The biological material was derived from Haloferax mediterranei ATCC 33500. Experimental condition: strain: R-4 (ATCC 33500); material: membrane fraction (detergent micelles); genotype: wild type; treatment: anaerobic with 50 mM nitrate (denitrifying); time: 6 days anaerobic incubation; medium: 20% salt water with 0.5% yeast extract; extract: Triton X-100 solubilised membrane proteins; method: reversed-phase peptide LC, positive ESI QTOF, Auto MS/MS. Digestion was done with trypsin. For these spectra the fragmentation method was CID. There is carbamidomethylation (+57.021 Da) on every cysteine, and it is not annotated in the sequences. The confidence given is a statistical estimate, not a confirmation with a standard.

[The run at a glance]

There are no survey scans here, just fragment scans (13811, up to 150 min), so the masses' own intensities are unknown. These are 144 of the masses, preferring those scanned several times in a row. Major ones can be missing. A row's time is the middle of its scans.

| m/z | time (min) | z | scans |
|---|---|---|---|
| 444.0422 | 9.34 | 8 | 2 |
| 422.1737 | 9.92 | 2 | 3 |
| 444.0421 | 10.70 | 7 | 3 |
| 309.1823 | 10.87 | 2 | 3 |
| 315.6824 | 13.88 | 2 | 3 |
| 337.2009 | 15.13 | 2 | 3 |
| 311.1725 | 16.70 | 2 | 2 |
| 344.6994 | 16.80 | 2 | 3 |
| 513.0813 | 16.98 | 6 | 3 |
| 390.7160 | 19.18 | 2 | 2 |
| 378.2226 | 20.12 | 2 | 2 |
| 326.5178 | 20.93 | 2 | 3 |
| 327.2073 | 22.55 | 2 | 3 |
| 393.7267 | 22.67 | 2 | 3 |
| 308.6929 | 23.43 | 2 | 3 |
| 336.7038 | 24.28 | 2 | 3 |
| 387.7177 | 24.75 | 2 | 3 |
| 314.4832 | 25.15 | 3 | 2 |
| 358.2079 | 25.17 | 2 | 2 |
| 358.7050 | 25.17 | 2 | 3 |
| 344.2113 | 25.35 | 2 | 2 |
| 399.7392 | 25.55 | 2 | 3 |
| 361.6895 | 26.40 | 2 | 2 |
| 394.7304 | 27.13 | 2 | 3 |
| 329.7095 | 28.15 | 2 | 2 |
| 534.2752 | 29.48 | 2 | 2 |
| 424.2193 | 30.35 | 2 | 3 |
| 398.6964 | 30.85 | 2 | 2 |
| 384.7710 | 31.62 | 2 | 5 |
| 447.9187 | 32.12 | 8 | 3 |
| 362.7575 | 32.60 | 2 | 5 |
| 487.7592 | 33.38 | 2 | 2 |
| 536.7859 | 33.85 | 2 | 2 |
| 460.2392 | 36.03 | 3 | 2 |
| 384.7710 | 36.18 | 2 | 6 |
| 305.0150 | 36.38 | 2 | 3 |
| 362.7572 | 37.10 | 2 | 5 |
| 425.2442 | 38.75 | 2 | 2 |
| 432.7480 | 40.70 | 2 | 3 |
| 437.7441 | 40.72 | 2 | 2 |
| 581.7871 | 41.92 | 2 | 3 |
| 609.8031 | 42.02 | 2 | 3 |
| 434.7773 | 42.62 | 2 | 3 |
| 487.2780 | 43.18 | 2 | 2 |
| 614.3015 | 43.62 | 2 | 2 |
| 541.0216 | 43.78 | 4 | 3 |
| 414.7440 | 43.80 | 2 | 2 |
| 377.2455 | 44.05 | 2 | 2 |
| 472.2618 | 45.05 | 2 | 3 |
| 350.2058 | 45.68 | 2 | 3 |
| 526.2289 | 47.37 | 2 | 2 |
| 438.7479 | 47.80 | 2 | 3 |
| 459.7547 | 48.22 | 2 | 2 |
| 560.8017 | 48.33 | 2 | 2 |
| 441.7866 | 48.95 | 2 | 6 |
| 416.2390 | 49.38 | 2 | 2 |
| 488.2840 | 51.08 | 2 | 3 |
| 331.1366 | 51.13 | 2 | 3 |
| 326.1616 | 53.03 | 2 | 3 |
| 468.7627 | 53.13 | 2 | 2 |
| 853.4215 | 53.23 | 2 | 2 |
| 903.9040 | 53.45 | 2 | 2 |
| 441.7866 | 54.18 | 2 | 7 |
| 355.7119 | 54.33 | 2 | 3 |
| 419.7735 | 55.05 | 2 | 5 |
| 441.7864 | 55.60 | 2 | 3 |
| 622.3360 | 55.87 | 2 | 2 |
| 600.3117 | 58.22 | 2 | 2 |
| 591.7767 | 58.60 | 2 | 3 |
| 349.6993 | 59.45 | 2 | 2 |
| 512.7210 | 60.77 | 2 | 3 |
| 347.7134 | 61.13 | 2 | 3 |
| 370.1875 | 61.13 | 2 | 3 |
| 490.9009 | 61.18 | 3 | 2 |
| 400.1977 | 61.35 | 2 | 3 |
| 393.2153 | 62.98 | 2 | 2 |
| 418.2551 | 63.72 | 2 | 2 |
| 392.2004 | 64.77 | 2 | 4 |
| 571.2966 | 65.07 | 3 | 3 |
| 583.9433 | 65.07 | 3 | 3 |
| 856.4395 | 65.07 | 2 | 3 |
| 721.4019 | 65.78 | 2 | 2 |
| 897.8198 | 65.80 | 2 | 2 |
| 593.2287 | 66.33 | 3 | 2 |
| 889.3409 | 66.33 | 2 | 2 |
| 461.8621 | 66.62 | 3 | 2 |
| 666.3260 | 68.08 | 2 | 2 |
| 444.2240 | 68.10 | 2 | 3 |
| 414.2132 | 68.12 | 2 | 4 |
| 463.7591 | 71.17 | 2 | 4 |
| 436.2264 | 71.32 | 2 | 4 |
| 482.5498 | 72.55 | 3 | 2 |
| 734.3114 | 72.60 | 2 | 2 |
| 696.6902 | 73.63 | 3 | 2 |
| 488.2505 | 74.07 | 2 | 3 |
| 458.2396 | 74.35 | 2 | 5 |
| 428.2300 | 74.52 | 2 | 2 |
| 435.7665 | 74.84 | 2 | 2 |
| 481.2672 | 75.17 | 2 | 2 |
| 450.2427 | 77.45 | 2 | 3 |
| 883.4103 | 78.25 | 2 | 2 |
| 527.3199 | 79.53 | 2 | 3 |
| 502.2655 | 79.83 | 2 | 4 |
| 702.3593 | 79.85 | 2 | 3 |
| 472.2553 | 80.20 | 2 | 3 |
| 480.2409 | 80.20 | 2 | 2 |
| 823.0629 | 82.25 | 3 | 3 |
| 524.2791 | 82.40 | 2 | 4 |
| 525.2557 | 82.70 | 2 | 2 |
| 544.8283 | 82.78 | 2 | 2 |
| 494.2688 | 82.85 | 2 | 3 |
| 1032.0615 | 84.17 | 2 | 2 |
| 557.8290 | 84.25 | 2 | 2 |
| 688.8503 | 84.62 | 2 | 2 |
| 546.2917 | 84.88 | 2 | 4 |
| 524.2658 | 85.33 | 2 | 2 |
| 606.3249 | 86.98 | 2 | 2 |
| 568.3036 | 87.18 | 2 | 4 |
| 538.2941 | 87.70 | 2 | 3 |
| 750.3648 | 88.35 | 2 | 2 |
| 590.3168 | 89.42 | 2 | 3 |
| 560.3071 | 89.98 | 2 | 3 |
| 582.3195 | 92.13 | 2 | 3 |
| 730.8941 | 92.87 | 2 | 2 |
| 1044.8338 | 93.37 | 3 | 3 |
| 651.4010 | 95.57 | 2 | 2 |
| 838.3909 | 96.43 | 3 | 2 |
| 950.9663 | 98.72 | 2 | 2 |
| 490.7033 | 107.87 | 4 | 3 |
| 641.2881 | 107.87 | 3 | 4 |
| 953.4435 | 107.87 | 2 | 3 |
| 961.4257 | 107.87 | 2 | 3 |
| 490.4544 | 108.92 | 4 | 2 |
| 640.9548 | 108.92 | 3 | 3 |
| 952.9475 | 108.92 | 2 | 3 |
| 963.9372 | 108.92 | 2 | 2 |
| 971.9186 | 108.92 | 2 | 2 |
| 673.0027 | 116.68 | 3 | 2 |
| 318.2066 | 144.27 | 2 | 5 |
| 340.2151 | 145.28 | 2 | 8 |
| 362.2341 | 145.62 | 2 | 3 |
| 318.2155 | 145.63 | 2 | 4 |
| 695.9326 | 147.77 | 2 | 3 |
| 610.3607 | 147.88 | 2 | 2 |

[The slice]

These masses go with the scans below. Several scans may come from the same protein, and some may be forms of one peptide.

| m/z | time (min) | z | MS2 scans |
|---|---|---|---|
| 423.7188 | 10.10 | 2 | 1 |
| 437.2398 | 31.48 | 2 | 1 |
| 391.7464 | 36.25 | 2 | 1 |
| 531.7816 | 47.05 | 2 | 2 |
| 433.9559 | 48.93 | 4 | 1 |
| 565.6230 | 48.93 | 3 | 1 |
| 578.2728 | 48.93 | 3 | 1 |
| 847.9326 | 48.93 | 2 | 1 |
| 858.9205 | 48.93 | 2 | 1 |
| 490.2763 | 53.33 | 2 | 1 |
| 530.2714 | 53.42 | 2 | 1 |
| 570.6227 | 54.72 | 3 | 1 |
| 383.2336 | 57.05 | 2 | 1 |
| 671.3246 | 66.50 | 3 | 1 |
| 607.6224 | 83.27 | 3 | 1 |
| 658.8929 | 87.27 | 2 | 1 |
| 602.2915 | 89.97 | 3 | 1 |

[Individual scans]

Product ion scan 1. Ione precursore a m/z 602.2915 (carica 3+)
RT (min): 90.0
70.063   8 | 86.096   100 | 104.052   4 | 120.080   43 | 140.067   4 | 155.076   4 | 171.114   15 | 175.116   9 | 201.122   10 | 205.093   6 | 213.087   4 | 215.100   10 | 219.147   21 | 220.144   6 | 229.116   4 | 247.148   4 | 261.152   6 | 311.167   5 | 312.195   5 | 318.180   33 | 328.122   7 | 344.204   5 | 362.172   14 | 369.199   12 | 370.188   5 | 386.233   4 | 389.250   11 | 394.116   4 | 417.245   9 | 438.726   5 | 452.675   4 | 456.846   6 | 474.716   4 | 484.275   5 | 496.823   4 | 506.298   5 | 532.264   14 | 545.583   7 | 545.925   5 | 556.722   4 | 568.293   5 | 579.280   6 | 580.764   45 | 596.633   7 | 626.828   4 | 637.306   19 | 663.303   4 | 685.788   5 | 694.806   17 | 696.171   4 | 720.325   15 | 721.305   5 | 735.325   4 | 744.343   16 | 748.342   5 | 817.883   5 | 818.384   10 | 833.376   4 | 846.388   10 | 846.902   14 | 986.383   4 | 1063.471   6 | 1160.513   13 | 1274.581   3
What each peak is:
P immonium	70.063
L/I immonium	86.096
M immonium	104.052
F immonium	120.080
b2	171.114
y1	175.116
internal-DL-28	201.122
internal-PD	213.087
internal-DL	229.116
b3	318.180
internal-FVD	362.172
y3	369.199
b4	417.245
y8^2+	474.716
y4	532.264
y10^2+	580.764
y11^2+	637.306
y5	663.303
y12^2+	694.806
y6	720.325
y13^2+	744.343
y14^2+	817.883
y14^2+ M+1	818.384
y15^2+	846.388
y9	1063.471
y10	1160.513
Candidate peptides:
1. LGFVDLPDDLGMYGHR [confident, 99%]

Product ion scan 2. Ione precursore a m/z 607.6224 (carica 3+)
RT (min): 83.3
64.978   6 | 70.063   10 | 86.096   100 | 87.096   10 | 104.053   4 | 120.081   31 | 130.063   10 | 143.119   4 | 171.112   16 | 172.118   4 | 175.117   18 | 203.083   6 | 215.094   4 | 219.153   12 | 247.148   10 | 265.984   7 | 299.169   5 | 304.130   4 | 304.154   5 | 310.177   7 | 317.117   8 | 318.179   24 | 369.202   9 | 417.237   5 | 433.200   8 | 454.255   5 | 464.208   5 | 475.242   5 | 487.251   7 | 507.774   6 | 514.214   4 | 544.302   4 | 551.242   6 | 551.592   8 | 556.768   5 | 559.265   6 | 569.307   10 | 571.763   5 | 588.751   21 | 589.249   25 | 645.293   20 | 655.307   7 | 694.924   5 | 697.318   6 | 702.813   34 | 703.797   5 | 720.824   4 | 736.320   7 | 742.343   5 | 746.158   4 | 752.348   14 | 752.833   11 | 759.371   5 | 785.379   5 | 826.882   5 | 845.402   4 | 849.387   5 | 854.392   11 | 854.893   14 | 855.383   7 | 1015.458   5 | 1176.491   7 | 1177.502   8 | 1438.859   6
Against scan 1, the neutral mass is about 15.99 Da heavier. Shared peaks include that scan's b2, b3, y1 and y3. Shifted by that mass, divided by the ion's charge: that scan's y6 to 736.320, y10 to 1176.491, y10^2+ to 588.751, y11^2+ to 645.293, y12^2+ to 702.813.
What each peak is:
P immonium	70.063
L/I immonium	86.096
M immonium	104.053
F immonium	120.081
a2	143.119
b2	171.112
y1	175.117
b3	318.179
y3	369.202
y10^2+	588.751
y10^2+ M+1	589.249
y11^2+	645.293
y12^2+	702.813
y6	736.320
y13^2+	752.348
y15-18^2+	845.402
y7	849.387
y15^2+	854.392
y15^2+ M+1	854.893
y9-64	1015.458
y10	1176.491
y10 M+1	1177.502
Candidate peptides:
1. LGFVDLPDDLGM[+15.9949]YGHR [confident, 99%]

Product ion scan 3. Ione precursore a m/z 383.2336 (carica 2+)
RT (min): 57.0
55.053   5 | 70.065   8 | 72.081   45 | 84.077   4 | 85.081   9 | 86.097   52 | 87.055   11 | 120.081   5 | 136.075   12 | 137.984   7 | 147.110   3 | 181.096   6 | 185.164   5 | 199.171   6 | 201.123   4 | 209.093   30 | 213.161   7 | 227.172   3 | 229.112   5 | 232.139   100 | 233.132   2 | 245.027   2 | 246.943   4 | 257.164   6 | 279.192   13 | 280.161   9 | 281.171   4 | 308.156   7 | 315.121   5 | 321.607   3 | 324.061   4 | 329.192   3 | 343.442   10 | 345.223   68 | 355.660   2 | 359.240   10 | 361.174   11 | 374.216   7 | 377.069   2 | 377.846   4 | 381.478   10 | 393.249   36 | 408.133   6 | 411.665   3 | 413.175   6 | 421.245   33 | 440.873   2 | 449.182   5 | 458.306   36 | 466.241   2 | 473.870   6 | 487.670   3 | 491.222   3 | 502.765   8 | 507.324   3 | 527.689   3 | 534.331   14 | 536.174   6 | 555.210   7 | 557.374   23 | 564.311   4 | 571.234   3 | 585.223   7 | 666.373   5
What each peak is:
P immonium	70.065
V immonium	72.081
L/I immonium	86.097
a2	181.096
b2	209.093
internal-LL	227.172
y2	232.139
y5^2+	279.192
a3	280.161
b3	308.156
y3	345.223
a4	393.249
b4	421.245
y4	458.306
b5	534.331
y5	557.374
Candidate peptides:
1. [-17.0265]-QPVLLGR [fairly confident, 90%]

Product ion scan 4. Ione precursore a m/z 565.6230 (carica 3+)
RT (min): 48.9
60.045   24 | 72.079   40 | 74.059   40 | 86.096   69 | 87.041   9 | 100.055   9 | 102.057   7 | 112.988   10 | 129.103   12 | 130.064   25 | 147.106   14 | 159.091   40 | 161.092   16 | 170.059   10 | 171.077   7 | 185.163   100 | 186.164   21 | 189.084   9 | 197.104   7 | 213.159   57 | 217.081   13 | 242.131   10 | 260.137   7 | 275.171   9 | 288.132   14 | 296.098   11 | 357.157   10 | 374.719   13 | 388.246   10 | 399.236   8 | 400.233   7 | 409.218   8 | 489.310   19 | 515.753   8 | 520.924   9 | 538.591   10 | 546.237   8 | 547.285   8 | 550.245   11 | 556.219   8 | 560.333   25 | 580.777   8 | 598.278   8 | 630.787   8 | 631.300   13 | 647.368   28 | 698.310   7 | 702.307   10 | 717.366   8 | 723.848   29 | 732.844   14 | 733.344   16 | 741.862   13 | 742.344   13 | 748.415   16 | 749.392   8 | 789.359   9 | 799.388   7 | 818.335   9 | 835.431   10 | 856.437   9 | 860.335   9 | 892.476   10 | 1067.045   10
What each peak is:
S immonium	60.045
V immonium	72.079
y1^2+	74.059
L/I immonium	86.096
y1-18	129.103
W immonium	159.091
a2	185.163
b2	213.159
internal-SE	217.081
internal-WT-28	260.137
y2	275.171
internal-WT	288.132
y7^2+	374.719
b3	399.236
y8-18^2+	409.218
y4	489.310
y5	560.333
y6	647.368
y14-18^2+	732.844
y14-17^2+	733.344
y14^2+	741.862
y7	748.415
y9	892.476
Candidate peptides:
1. VIWTSESGSTSATLQK [confident, 99%]

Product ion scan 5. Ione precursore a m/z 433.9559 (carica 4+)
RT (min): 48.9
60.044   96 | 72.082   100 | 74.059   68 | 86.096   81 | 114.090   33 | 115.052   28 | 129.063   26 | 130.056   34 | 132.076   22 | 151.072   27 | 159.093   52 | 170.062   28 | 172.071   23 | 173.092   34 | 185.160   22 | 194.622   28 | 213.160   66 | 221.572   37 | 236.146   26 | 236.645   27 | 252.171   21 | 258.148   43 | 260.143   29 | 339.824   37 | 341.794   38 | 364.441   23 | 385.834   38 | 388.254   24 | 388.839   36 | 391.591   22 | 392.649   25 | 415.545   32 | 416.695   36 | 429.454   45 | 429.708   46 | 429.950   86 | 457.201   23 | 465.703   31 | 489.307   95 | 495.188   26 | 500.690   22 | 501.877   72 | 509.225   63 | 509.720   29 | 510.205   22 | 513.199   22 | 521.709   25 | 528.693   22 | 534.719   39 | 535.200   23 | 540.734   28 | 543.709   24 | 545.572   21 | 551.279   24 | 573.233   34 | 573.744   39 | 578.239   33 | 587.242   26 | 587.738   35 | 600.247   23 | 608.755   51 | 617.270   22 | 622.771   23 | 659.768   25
What each peak is: nothing assigned
Candidate peptides: no reliable match

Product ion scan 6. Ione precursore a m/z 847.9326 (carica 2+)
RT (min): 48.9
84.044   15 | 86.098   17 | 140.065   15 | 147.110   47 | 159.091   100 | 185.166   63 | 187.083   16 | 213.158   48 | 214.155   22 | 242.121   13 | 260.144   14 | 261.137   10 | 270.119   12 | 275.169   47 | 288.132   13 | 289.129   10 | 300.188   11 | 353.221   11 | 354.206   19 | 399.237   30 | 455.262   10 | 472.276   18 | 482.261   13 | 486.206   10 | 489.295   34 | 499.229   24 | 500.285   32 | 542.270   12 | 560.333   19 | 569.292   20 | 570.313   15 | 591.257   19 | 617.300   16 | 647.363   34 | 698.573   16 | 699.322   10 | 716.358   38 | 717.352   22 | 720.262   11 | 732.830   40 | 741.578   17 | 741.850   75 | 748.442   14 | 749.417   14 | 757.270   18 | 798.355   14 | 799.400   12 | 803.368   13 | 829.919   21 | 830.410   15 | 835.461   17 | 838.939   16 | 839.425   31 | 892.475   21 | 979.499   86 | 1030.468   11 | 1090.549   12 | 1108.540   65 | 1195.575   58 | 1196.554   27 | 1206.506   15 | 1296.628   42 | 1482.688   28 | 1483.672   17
The same neutral mass as scan 4, in a different charge state and at about the same time. The peaks in common include scan 4's b2, b3, y2, y5, y6, y9 and y14^2+.
What each peak is:
E-18 immonium	84.044
L/I immonium	86.098
y1	147.110
W immonium	159.091
a2	185.166
b2	213.158
internal-WT-18	270.119
y2	275.169
internal-WT	288.132
b3	399.237
y4-17	472.276
y4	489.295
b4	500.285
y5	560.333
y6	647.363
b6	716.358
y14^2+	741.850
y8	835.461
parent-18^2+	838.939
parent-17^2+	839.425
y9	892.475
y10	979.499
b10-18	1030.468
y11-18	1090.549
y11	1108.540
y12	1195.575
y13	1296.628
y14	1482.688
Candidate peptides:
1. VIWTSESGSTSATLQK [confident, 99%]

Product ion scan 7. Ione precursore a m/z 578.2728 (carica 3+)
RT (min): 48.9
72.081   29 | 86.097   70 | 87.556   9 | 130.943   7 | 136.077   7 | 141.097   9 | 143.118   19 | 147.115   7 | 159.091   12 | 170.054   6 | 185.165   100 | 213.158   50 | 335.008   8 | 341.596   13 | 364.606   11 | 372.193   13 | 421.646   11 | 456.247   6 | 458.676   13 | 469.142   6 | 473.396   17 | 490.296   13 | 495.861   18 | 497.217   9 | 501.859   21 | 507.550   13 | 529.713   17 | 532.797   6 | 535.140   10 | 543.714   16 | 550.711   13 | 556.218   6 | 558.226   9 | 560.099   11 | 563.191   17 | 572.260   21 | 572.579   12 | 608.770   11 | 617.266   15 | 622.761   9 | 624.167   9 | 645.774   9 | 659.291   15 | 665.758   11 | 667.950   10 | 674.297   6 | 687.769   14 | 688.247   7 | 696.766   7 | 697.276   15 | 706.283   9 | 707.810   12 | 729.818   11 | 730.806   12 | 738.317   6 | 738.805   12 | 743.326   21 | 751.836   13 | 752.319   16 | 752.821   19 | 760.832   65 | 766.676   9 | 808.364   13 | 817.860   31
What each peak is: nothing assigned
Candidate peptides: no confident match

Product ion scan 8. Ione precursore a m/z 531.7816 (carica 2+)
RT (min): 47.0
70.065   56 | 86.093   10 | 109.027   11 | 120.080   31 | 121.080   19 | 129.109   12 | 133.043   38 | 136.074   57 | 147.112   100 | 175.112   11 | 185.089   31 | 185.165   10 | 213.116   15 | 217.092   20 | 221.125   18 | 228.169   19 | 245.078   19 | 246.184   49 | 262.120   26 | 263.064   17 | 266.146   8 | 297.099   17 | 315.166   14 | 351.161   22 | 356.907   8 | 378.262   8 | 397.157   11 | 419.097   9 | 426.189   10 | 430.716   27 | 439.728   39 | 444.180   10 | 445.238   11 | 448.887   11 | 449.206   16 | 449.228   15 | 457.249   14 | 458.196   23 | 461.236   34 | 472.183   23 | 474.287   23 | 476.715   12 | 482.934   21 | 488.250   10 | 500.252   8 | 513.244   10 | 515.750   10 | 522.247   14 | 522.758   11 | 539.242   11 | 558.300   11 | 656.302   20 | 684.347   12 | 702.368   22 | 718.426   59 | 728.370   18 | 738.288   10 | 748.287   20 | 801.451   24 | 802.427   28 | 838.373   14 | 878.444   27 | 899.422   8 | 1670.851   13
What each peak is:
F immonium	120.080
y1	147.112
y2-18	228.169
y2	246.184
b2	262.120
b4-17	458.196
y4	474.287
y6	702.368
y7	801.451
b8-17	899.422
Candidate peptides:
1. FNVNNDLVK [confident, 98%]

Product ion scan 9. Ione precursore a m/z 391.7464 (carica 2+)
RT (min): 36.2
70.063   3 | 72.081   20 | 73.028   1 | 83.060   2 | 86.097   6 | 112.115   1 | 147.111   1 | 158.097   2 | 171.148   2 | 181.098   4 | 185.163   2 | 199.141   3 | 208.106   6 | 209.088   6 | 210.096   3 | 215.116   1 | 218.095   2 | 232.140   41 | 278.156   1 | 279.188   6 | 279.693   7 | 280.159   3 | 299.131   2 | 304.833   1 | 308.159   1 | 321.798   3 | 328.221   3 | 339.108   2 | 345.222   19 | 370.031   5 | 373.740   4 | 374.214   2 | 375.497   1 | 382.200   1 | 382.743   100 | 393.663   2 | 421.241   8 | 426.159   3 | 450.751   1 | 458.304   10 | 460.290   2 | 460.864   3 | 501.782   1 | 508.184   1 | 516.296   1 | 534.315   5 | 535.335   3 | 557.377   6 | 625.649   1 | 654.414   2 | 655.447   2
Compared with scan 3, the neutral mass is about 17.03 Da heavier. Shared peaks include scan 3's y2, y3, y4, y5 and y5^2+.
What each peak is:
P immonium	70.063
V immonium	72.081
L/I immonium	86.097
b2-18	208.106
b2-17	209.088
y2-17	215.116
y2	232.140
y5^2+	279.188
b3-17	308.159
y3	345.222
parent-18^2+	382.743
b4-17	421.241
y4	458.304
b5-17	534.315
y5	557.377
y6	654.414
Candidate peptides:
1. QPVLLGR [fairly confident, 90%]

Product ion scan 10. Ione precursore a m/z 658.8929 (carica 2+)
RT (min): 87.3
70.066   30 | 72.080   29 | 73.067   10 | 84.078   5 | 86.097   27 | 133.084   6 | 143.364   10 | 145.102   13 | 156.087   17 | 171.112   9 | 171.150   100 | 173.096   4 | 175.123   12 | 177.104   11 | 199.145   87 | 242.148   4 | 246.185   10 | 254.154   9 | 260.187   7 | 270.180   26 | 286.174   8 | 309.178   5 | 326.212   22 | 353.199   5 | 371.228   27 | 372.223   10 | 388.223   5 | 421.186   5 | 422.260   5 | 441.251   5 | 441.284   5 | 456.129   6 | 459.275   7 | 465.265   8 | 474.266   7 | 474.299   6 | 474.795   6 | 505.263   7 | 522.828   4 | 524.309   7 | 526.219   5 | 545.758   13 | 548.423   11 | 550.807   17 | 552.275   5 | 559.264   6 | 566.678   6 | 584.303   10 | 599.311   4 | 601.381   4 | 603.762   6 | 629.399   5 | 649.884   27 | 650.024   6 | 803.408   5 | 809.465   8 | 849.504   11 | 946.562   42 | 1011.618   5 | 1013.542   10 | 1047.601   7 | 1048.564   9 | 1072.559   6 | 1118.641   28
What each peak is:
P immonium	70.066
V immonium	72.080
L/I immonium	86.097
internal-VA	171.112
a2	171.150
b2	199.145
y2	246.185
b3	270.180
b4	371.228
y8-17^2+	465.265
y9^2+	524.309
y5	601.381
parent-18^2+	649.884
y7	849.504
y8	946.562
y9	1047.601
y10	1118.641
Candidate peptides:
1. VVATPFTIELVK [confident, 99%]

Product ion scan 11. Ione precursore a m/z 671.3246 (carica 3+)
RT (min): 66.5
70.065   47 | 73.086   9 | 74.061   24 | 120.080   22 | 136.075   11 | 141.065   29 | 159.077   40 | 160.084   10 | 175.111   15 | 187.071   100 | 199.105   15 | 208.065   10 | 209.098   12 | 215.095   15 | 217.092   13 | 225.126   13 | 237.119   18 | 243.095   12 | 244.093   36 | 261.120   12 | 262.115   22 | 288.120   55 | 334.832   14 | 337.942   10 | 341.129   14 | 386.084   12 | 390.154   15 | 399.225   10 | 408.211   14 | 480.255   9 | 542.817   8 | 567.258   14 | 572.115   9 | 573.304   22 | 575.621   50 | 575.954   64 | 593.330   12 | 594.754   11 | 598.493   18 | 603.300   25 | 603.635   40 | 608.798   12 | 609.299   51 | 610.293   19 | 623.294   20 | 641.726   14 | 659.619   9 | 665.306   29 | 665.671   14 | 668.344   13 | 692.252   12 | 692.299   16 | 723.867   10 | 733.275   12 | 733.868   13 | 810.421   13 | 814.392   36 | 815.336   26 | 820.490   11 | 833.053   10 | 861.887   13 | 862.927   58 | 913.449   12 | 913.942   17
What each peak is:
P immonium	70.065
T immonium	74.061
F immonium	120.080
Y immonium	136.075
a2	159.077
b2	187.071
b3	288.120
y4	480.255
y15^3+	575.621
y15^3+ M+1	575.954
y5	593.330
y11-17^2+	603.300
y16^3+	609.299
y12^2+	668.344
y13-18^2+	723.867
y14^2+	814.392
y7	820.490
y15^2+	862.927
y16^2+	913.449
Candidate peptides:
1. GETPYELDDGDKVIFSAR [fairly confident, 90%]

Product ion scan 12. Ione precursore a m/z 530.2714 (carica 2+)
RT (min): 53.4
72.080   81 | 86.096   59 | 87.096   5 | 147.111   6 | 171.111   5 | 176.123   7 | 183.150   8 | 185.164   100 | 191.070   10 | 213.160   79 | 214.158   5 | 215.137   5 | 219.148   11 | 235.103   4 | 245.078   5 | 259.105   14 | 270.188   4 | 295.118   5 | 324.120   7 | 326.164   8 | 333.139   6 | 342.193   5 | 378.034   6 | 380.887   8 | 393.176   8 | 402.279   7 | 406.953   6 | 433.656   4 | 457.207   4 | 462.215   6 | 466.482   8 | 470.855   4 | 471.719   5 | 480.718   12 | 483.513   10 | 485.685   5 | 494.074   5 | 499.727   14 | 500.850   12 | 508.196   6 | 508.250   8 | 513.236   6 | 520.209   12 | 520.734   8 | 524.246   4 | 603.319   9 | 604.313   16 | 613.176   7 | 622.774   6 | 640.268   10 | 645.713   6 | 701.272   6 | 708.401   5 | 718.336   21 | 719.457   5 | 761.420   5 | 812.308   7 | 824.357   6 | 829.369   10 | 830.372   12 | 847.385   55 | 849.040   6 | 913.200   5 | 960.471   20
What each peak is:
V immonium	72.080
L/I immonium	86.096
y1	147.111
a2	185.164
b2	213.160
internal-ED	245.078
y3	393.176
internal-PIDM	457.207
y5	603.319
y6	718.336
y7-18	829.369
y7-17	830.372
y7	847.385
y8	960.471
Candidate peptides:
1. VLEDPIDMK [confident, 99%]

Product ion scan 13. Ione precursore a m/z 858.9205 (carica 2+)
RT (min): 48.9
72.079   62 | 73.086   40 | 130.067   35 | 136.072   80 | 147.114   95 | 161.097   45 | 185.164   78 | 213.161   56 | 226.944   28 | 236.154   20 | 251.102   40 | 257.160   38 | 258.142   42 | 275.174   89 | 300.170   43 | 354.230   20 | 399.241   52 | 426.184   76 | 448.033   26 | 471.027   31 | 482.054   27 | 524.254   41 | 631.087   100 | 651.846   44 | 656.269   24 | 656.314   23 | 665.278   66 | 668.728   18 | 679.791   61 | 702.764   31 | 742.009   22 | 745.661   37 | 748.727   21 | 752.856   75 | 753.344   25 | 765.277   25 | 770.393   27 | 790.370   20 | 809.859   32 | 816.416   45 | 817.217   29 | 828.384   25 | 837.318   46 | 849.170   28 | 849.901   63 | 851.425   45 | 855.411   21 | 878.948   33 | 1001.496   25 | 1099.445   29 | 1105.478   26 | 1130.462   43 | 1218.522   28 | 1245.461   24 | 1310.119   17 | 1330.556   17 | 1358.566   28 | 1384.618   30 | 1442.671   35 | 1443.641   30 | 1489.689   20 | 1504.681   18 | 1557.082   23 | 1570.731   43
What each peak is: nothing assigned
Candidate peptides: no reliable match

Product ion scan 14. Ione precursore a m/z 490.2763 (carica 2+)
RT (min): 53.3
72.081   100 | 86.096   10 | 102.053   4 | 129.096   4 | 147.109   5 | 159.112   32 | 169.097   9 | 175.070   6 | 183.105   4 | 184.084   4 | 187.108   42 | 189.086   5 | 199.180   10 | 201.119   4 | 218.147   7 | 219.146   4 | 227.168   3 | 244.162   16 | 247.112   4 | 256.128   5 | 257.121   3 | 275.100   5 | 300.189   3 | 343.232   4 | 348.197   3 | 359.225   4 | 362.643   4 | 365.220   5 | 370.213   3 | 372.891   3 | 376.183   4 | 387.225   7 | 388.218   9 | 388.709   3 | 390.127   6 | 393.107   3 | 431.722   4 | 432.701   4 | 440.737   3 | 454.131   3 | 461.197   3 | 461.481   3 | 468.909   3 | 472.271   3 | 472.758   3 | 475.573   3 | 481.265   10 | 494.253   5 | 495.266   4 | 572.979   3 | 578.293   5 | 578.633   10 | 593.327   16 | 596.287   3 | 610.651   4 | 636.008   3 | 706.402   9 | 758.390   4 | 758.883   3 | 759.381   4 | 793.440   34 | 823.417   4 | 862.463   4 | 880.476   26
What each peak is:
V immonium	72.081
L/I immonium	86.096
E immonium	102.053
a2	159.112
b2-18	169.097
internal-SS	175.070
b2	187.108
y2-17	201.119
y2	218.147
b3-18	256.128
internal-SLV	300.189
y3-17	348.197
a4	359.225
y3	365.220
internal-VEF	376.183
b4	387.225
y7-18^2+	388.218
y7-17^2+	388.709
y8^2+	440.737
parent-18^2+	481.265
y4	494.253
y5	593.327
y6	706.402
y7	793.440
y8-18	862.463
y8	880.476
Candidate peptides:
1. VSSLVEFAK [confident, 99%]

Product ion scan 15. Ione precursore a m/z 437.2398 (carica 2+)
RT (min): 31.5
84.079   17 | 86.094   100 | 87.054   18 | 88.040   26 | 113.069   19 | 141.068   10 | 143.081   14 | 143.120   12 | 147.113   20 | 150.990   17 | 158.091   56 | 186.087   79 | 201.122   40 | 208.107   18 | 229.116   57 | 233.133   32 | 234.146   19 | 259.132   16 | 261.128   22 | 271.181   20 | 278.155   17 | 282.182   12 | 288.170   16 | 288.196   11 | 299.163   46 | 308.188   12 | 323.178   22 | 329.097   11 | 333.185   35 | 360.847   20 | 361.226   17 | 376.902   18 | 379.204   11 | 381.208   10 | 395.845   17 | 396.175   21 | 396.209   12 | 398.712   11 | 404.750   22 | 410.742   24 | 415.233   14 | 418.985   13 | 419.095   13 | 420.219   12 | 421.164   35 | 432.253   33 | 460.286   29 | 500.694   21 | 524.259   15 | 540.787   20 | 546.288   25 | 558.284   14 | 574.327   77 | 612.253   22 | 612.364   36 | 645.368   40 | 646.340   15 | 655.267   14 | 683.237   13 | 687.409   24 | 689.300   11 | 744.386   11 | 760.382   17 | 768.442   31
What each peak is:
L/I immonium	86.094
N immonium	87.054
D immonium	88.040
y1-17	158.091
a2	201.122
b2	229.116
y3	333.185
y4	432.253
y6	645.368
y7	760.382
Candidate peptides:
1. LDVNVGTR [fairly confident, 95%]

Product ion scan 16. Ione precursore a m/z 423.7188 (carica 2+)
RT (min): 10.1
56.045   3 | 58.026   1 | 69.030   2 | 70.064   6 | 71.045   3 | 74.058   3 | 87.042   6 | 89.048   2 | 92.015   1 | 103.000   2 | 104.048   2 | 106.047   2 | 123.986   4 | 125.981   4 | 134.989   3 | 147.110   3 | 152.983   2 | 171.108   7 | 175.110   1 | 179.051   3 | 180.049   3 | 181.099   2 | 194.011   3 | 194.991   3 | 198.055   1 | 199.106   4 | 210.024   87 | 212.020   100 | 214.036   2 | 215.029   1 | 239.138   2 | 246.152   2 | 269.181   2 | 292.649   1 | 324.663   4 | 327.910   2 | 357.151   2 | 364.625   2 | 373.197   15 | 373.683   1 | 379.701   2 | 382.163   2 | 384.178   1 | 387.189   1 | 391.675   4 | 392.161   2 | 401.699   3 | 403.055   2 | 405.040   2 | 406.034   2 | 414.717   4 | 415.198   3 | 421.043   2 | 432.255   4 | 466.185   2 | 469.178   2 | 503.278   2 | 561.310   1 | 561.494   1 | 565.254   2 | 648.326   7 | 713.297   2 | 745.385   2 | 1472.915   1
What each peak is:
P immonium	70.064
T immonium	74.058
b2-18	181.099
b2	199.106
y2	246.152
y6^2+	324.663
y7^2+	373.197
parent-18^2+	414.717
parent-17^2+	415.198
y4	432.255
y5	561.310
y6	648.326
y7	745.385
Candidate peptides:
1. TPSESVAR [fairly confident, 95%]

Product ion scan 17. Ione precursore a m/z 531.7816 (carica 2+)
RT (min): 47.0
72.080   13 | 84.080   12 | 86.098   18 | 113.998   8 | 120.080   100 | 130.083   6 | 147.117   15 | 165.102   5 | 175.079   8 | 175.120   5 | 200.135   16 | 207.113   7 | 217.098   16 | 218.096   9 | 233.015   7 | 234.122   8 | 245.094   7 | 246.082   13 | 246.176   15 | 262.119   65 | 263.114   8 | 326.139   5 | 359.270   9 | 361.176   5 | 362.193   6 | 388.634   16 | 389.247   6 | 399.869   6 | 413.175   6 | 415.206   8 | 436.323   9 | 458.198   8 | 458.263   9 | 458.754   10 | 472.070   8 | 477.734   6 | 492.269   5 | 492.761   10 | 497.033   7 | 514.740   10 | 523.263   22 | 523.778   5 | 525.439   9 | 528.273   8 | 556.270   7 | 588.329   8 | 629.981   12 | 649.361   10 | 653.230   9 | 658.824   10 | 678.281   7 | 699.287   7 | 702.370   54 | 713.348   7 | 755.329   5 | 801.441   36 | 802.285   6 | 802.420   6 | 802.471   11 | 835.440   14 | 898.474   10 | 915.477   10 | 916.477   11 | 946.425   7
The same precursor as scan 8 and at about the same time. The peaks in common include scan 8's b2, y6 and y7.
What each peak is:
V immonium	72.080
K-17 immonium	84.080
L/I immonium	86.098
F immonium	120.080
y1-17	130.083
a2	234.122
b2-17	245.094
y2	246.176
b2	262.119
y3	359.270
b4-17	458.198
parent-17^2+	523.263
y5	588.329
y6	702.370
y7	801.441
y8-17	898.474
y8	915.477
y8 M+1	916.477
Candidate peptides:
1. FNVNNDLVK [confident, 99%]

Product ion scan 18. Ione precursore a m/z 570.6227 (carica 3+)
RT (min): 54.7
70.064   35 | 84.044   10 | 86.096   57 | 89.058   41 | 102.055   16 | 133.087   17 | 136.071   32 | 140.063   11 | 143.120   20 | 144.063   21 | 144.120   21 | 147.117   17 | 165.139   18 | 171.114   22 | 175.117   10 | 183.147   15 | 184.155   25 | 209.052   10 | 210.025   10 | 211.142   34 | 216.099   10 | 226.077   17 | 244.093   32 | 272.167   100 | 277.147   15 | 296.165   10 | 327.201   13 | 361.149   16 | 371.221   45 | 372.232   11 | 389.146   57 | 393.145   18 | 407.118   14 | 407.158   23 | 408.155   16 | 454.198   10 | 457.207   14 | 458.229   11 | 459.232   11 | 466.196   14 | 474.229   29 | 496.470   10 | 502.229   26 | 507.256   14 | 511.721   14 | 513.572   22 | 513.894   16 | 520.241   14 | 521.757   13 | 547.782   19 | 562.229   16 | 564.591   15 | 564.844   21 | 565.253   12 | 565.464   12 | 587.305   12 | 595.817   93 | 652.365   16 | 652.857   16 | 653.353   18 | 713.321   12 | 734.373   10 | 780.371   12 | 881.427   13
What each peak is:
P immonium	70.064
E-18 immonium	84.044
L/I immonium	86.096
a1	102.055
y1	175.117
a2	216.099
b2	244.093
y2	272.167
b3-18	389.146
b3	407.158
y4	458.229
b4-18	502.229
b4	520.241
y11-17^2+	587.305
y11^2+	595.817
y12^2+	652.365
y7	780.371
y8	881.427
Candidate peptides:
1. ENYLPIVTGHQGEPR [confident, 99%]

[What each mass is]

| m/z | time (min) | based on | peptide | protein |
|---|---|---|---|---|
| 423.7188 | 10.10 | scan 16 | TPSESVAR | rnj |
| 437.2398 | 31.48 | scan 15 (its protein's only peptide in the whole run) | LDVNVGTR | gvpN (rests on one peptide) |
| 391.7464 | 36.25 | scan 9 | QPVLLGR | rnj |
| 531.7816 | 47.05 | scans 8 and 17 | FNVNNDLVK | rnj |
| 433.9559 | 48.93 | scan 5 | no label | - |
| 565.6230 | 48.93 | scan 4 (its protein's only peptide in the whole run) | VIWTSESGSTSATLQK | Flagellin (I3RAX0) (rests on one peptide) |
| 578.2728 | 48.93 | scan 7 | no label | - |
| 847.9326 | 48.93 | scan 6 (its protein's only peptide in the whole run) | VIWTSESGSTSATLQK | Flagellin (I3RAX0) (rests on one peptide) |
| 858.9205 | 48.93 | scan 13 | no label | - |
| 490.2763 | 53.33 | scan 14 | VSSLVEFAK | rnj |
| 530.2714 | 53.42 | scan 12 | VLEDPIDMK | rnj |
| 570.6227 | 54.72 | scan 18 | ENYLPIVTGHQGEPR | rnj |
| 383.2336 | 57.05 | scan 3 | [-17.0265]-QPVLLGR | rnj |
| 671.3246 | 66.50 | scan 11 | GETPYELDDGDKVIFSAR | rnj |
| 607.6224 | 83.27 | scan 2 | LGFVDLPDDLGM[+15.9949]YGHR | rnj |
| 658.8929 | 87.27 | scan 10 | VVATPFTIELVK | rnj |
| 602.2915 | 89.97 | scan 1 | LGFVDLPDDLGMYGHR | rnj |

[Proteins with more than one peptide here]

- Scans 1, 2, 3, 8, 9, 10, 11, 12, 14, 16, 17 and 18: 9 peptides of Ribonuclease J (rnj, I3R851). These scans cover residues 101-112, 121-129, 183-191, 219-226, 255-263, 268-274, 286-301, 317-331 and 340-357 of its 450 residues.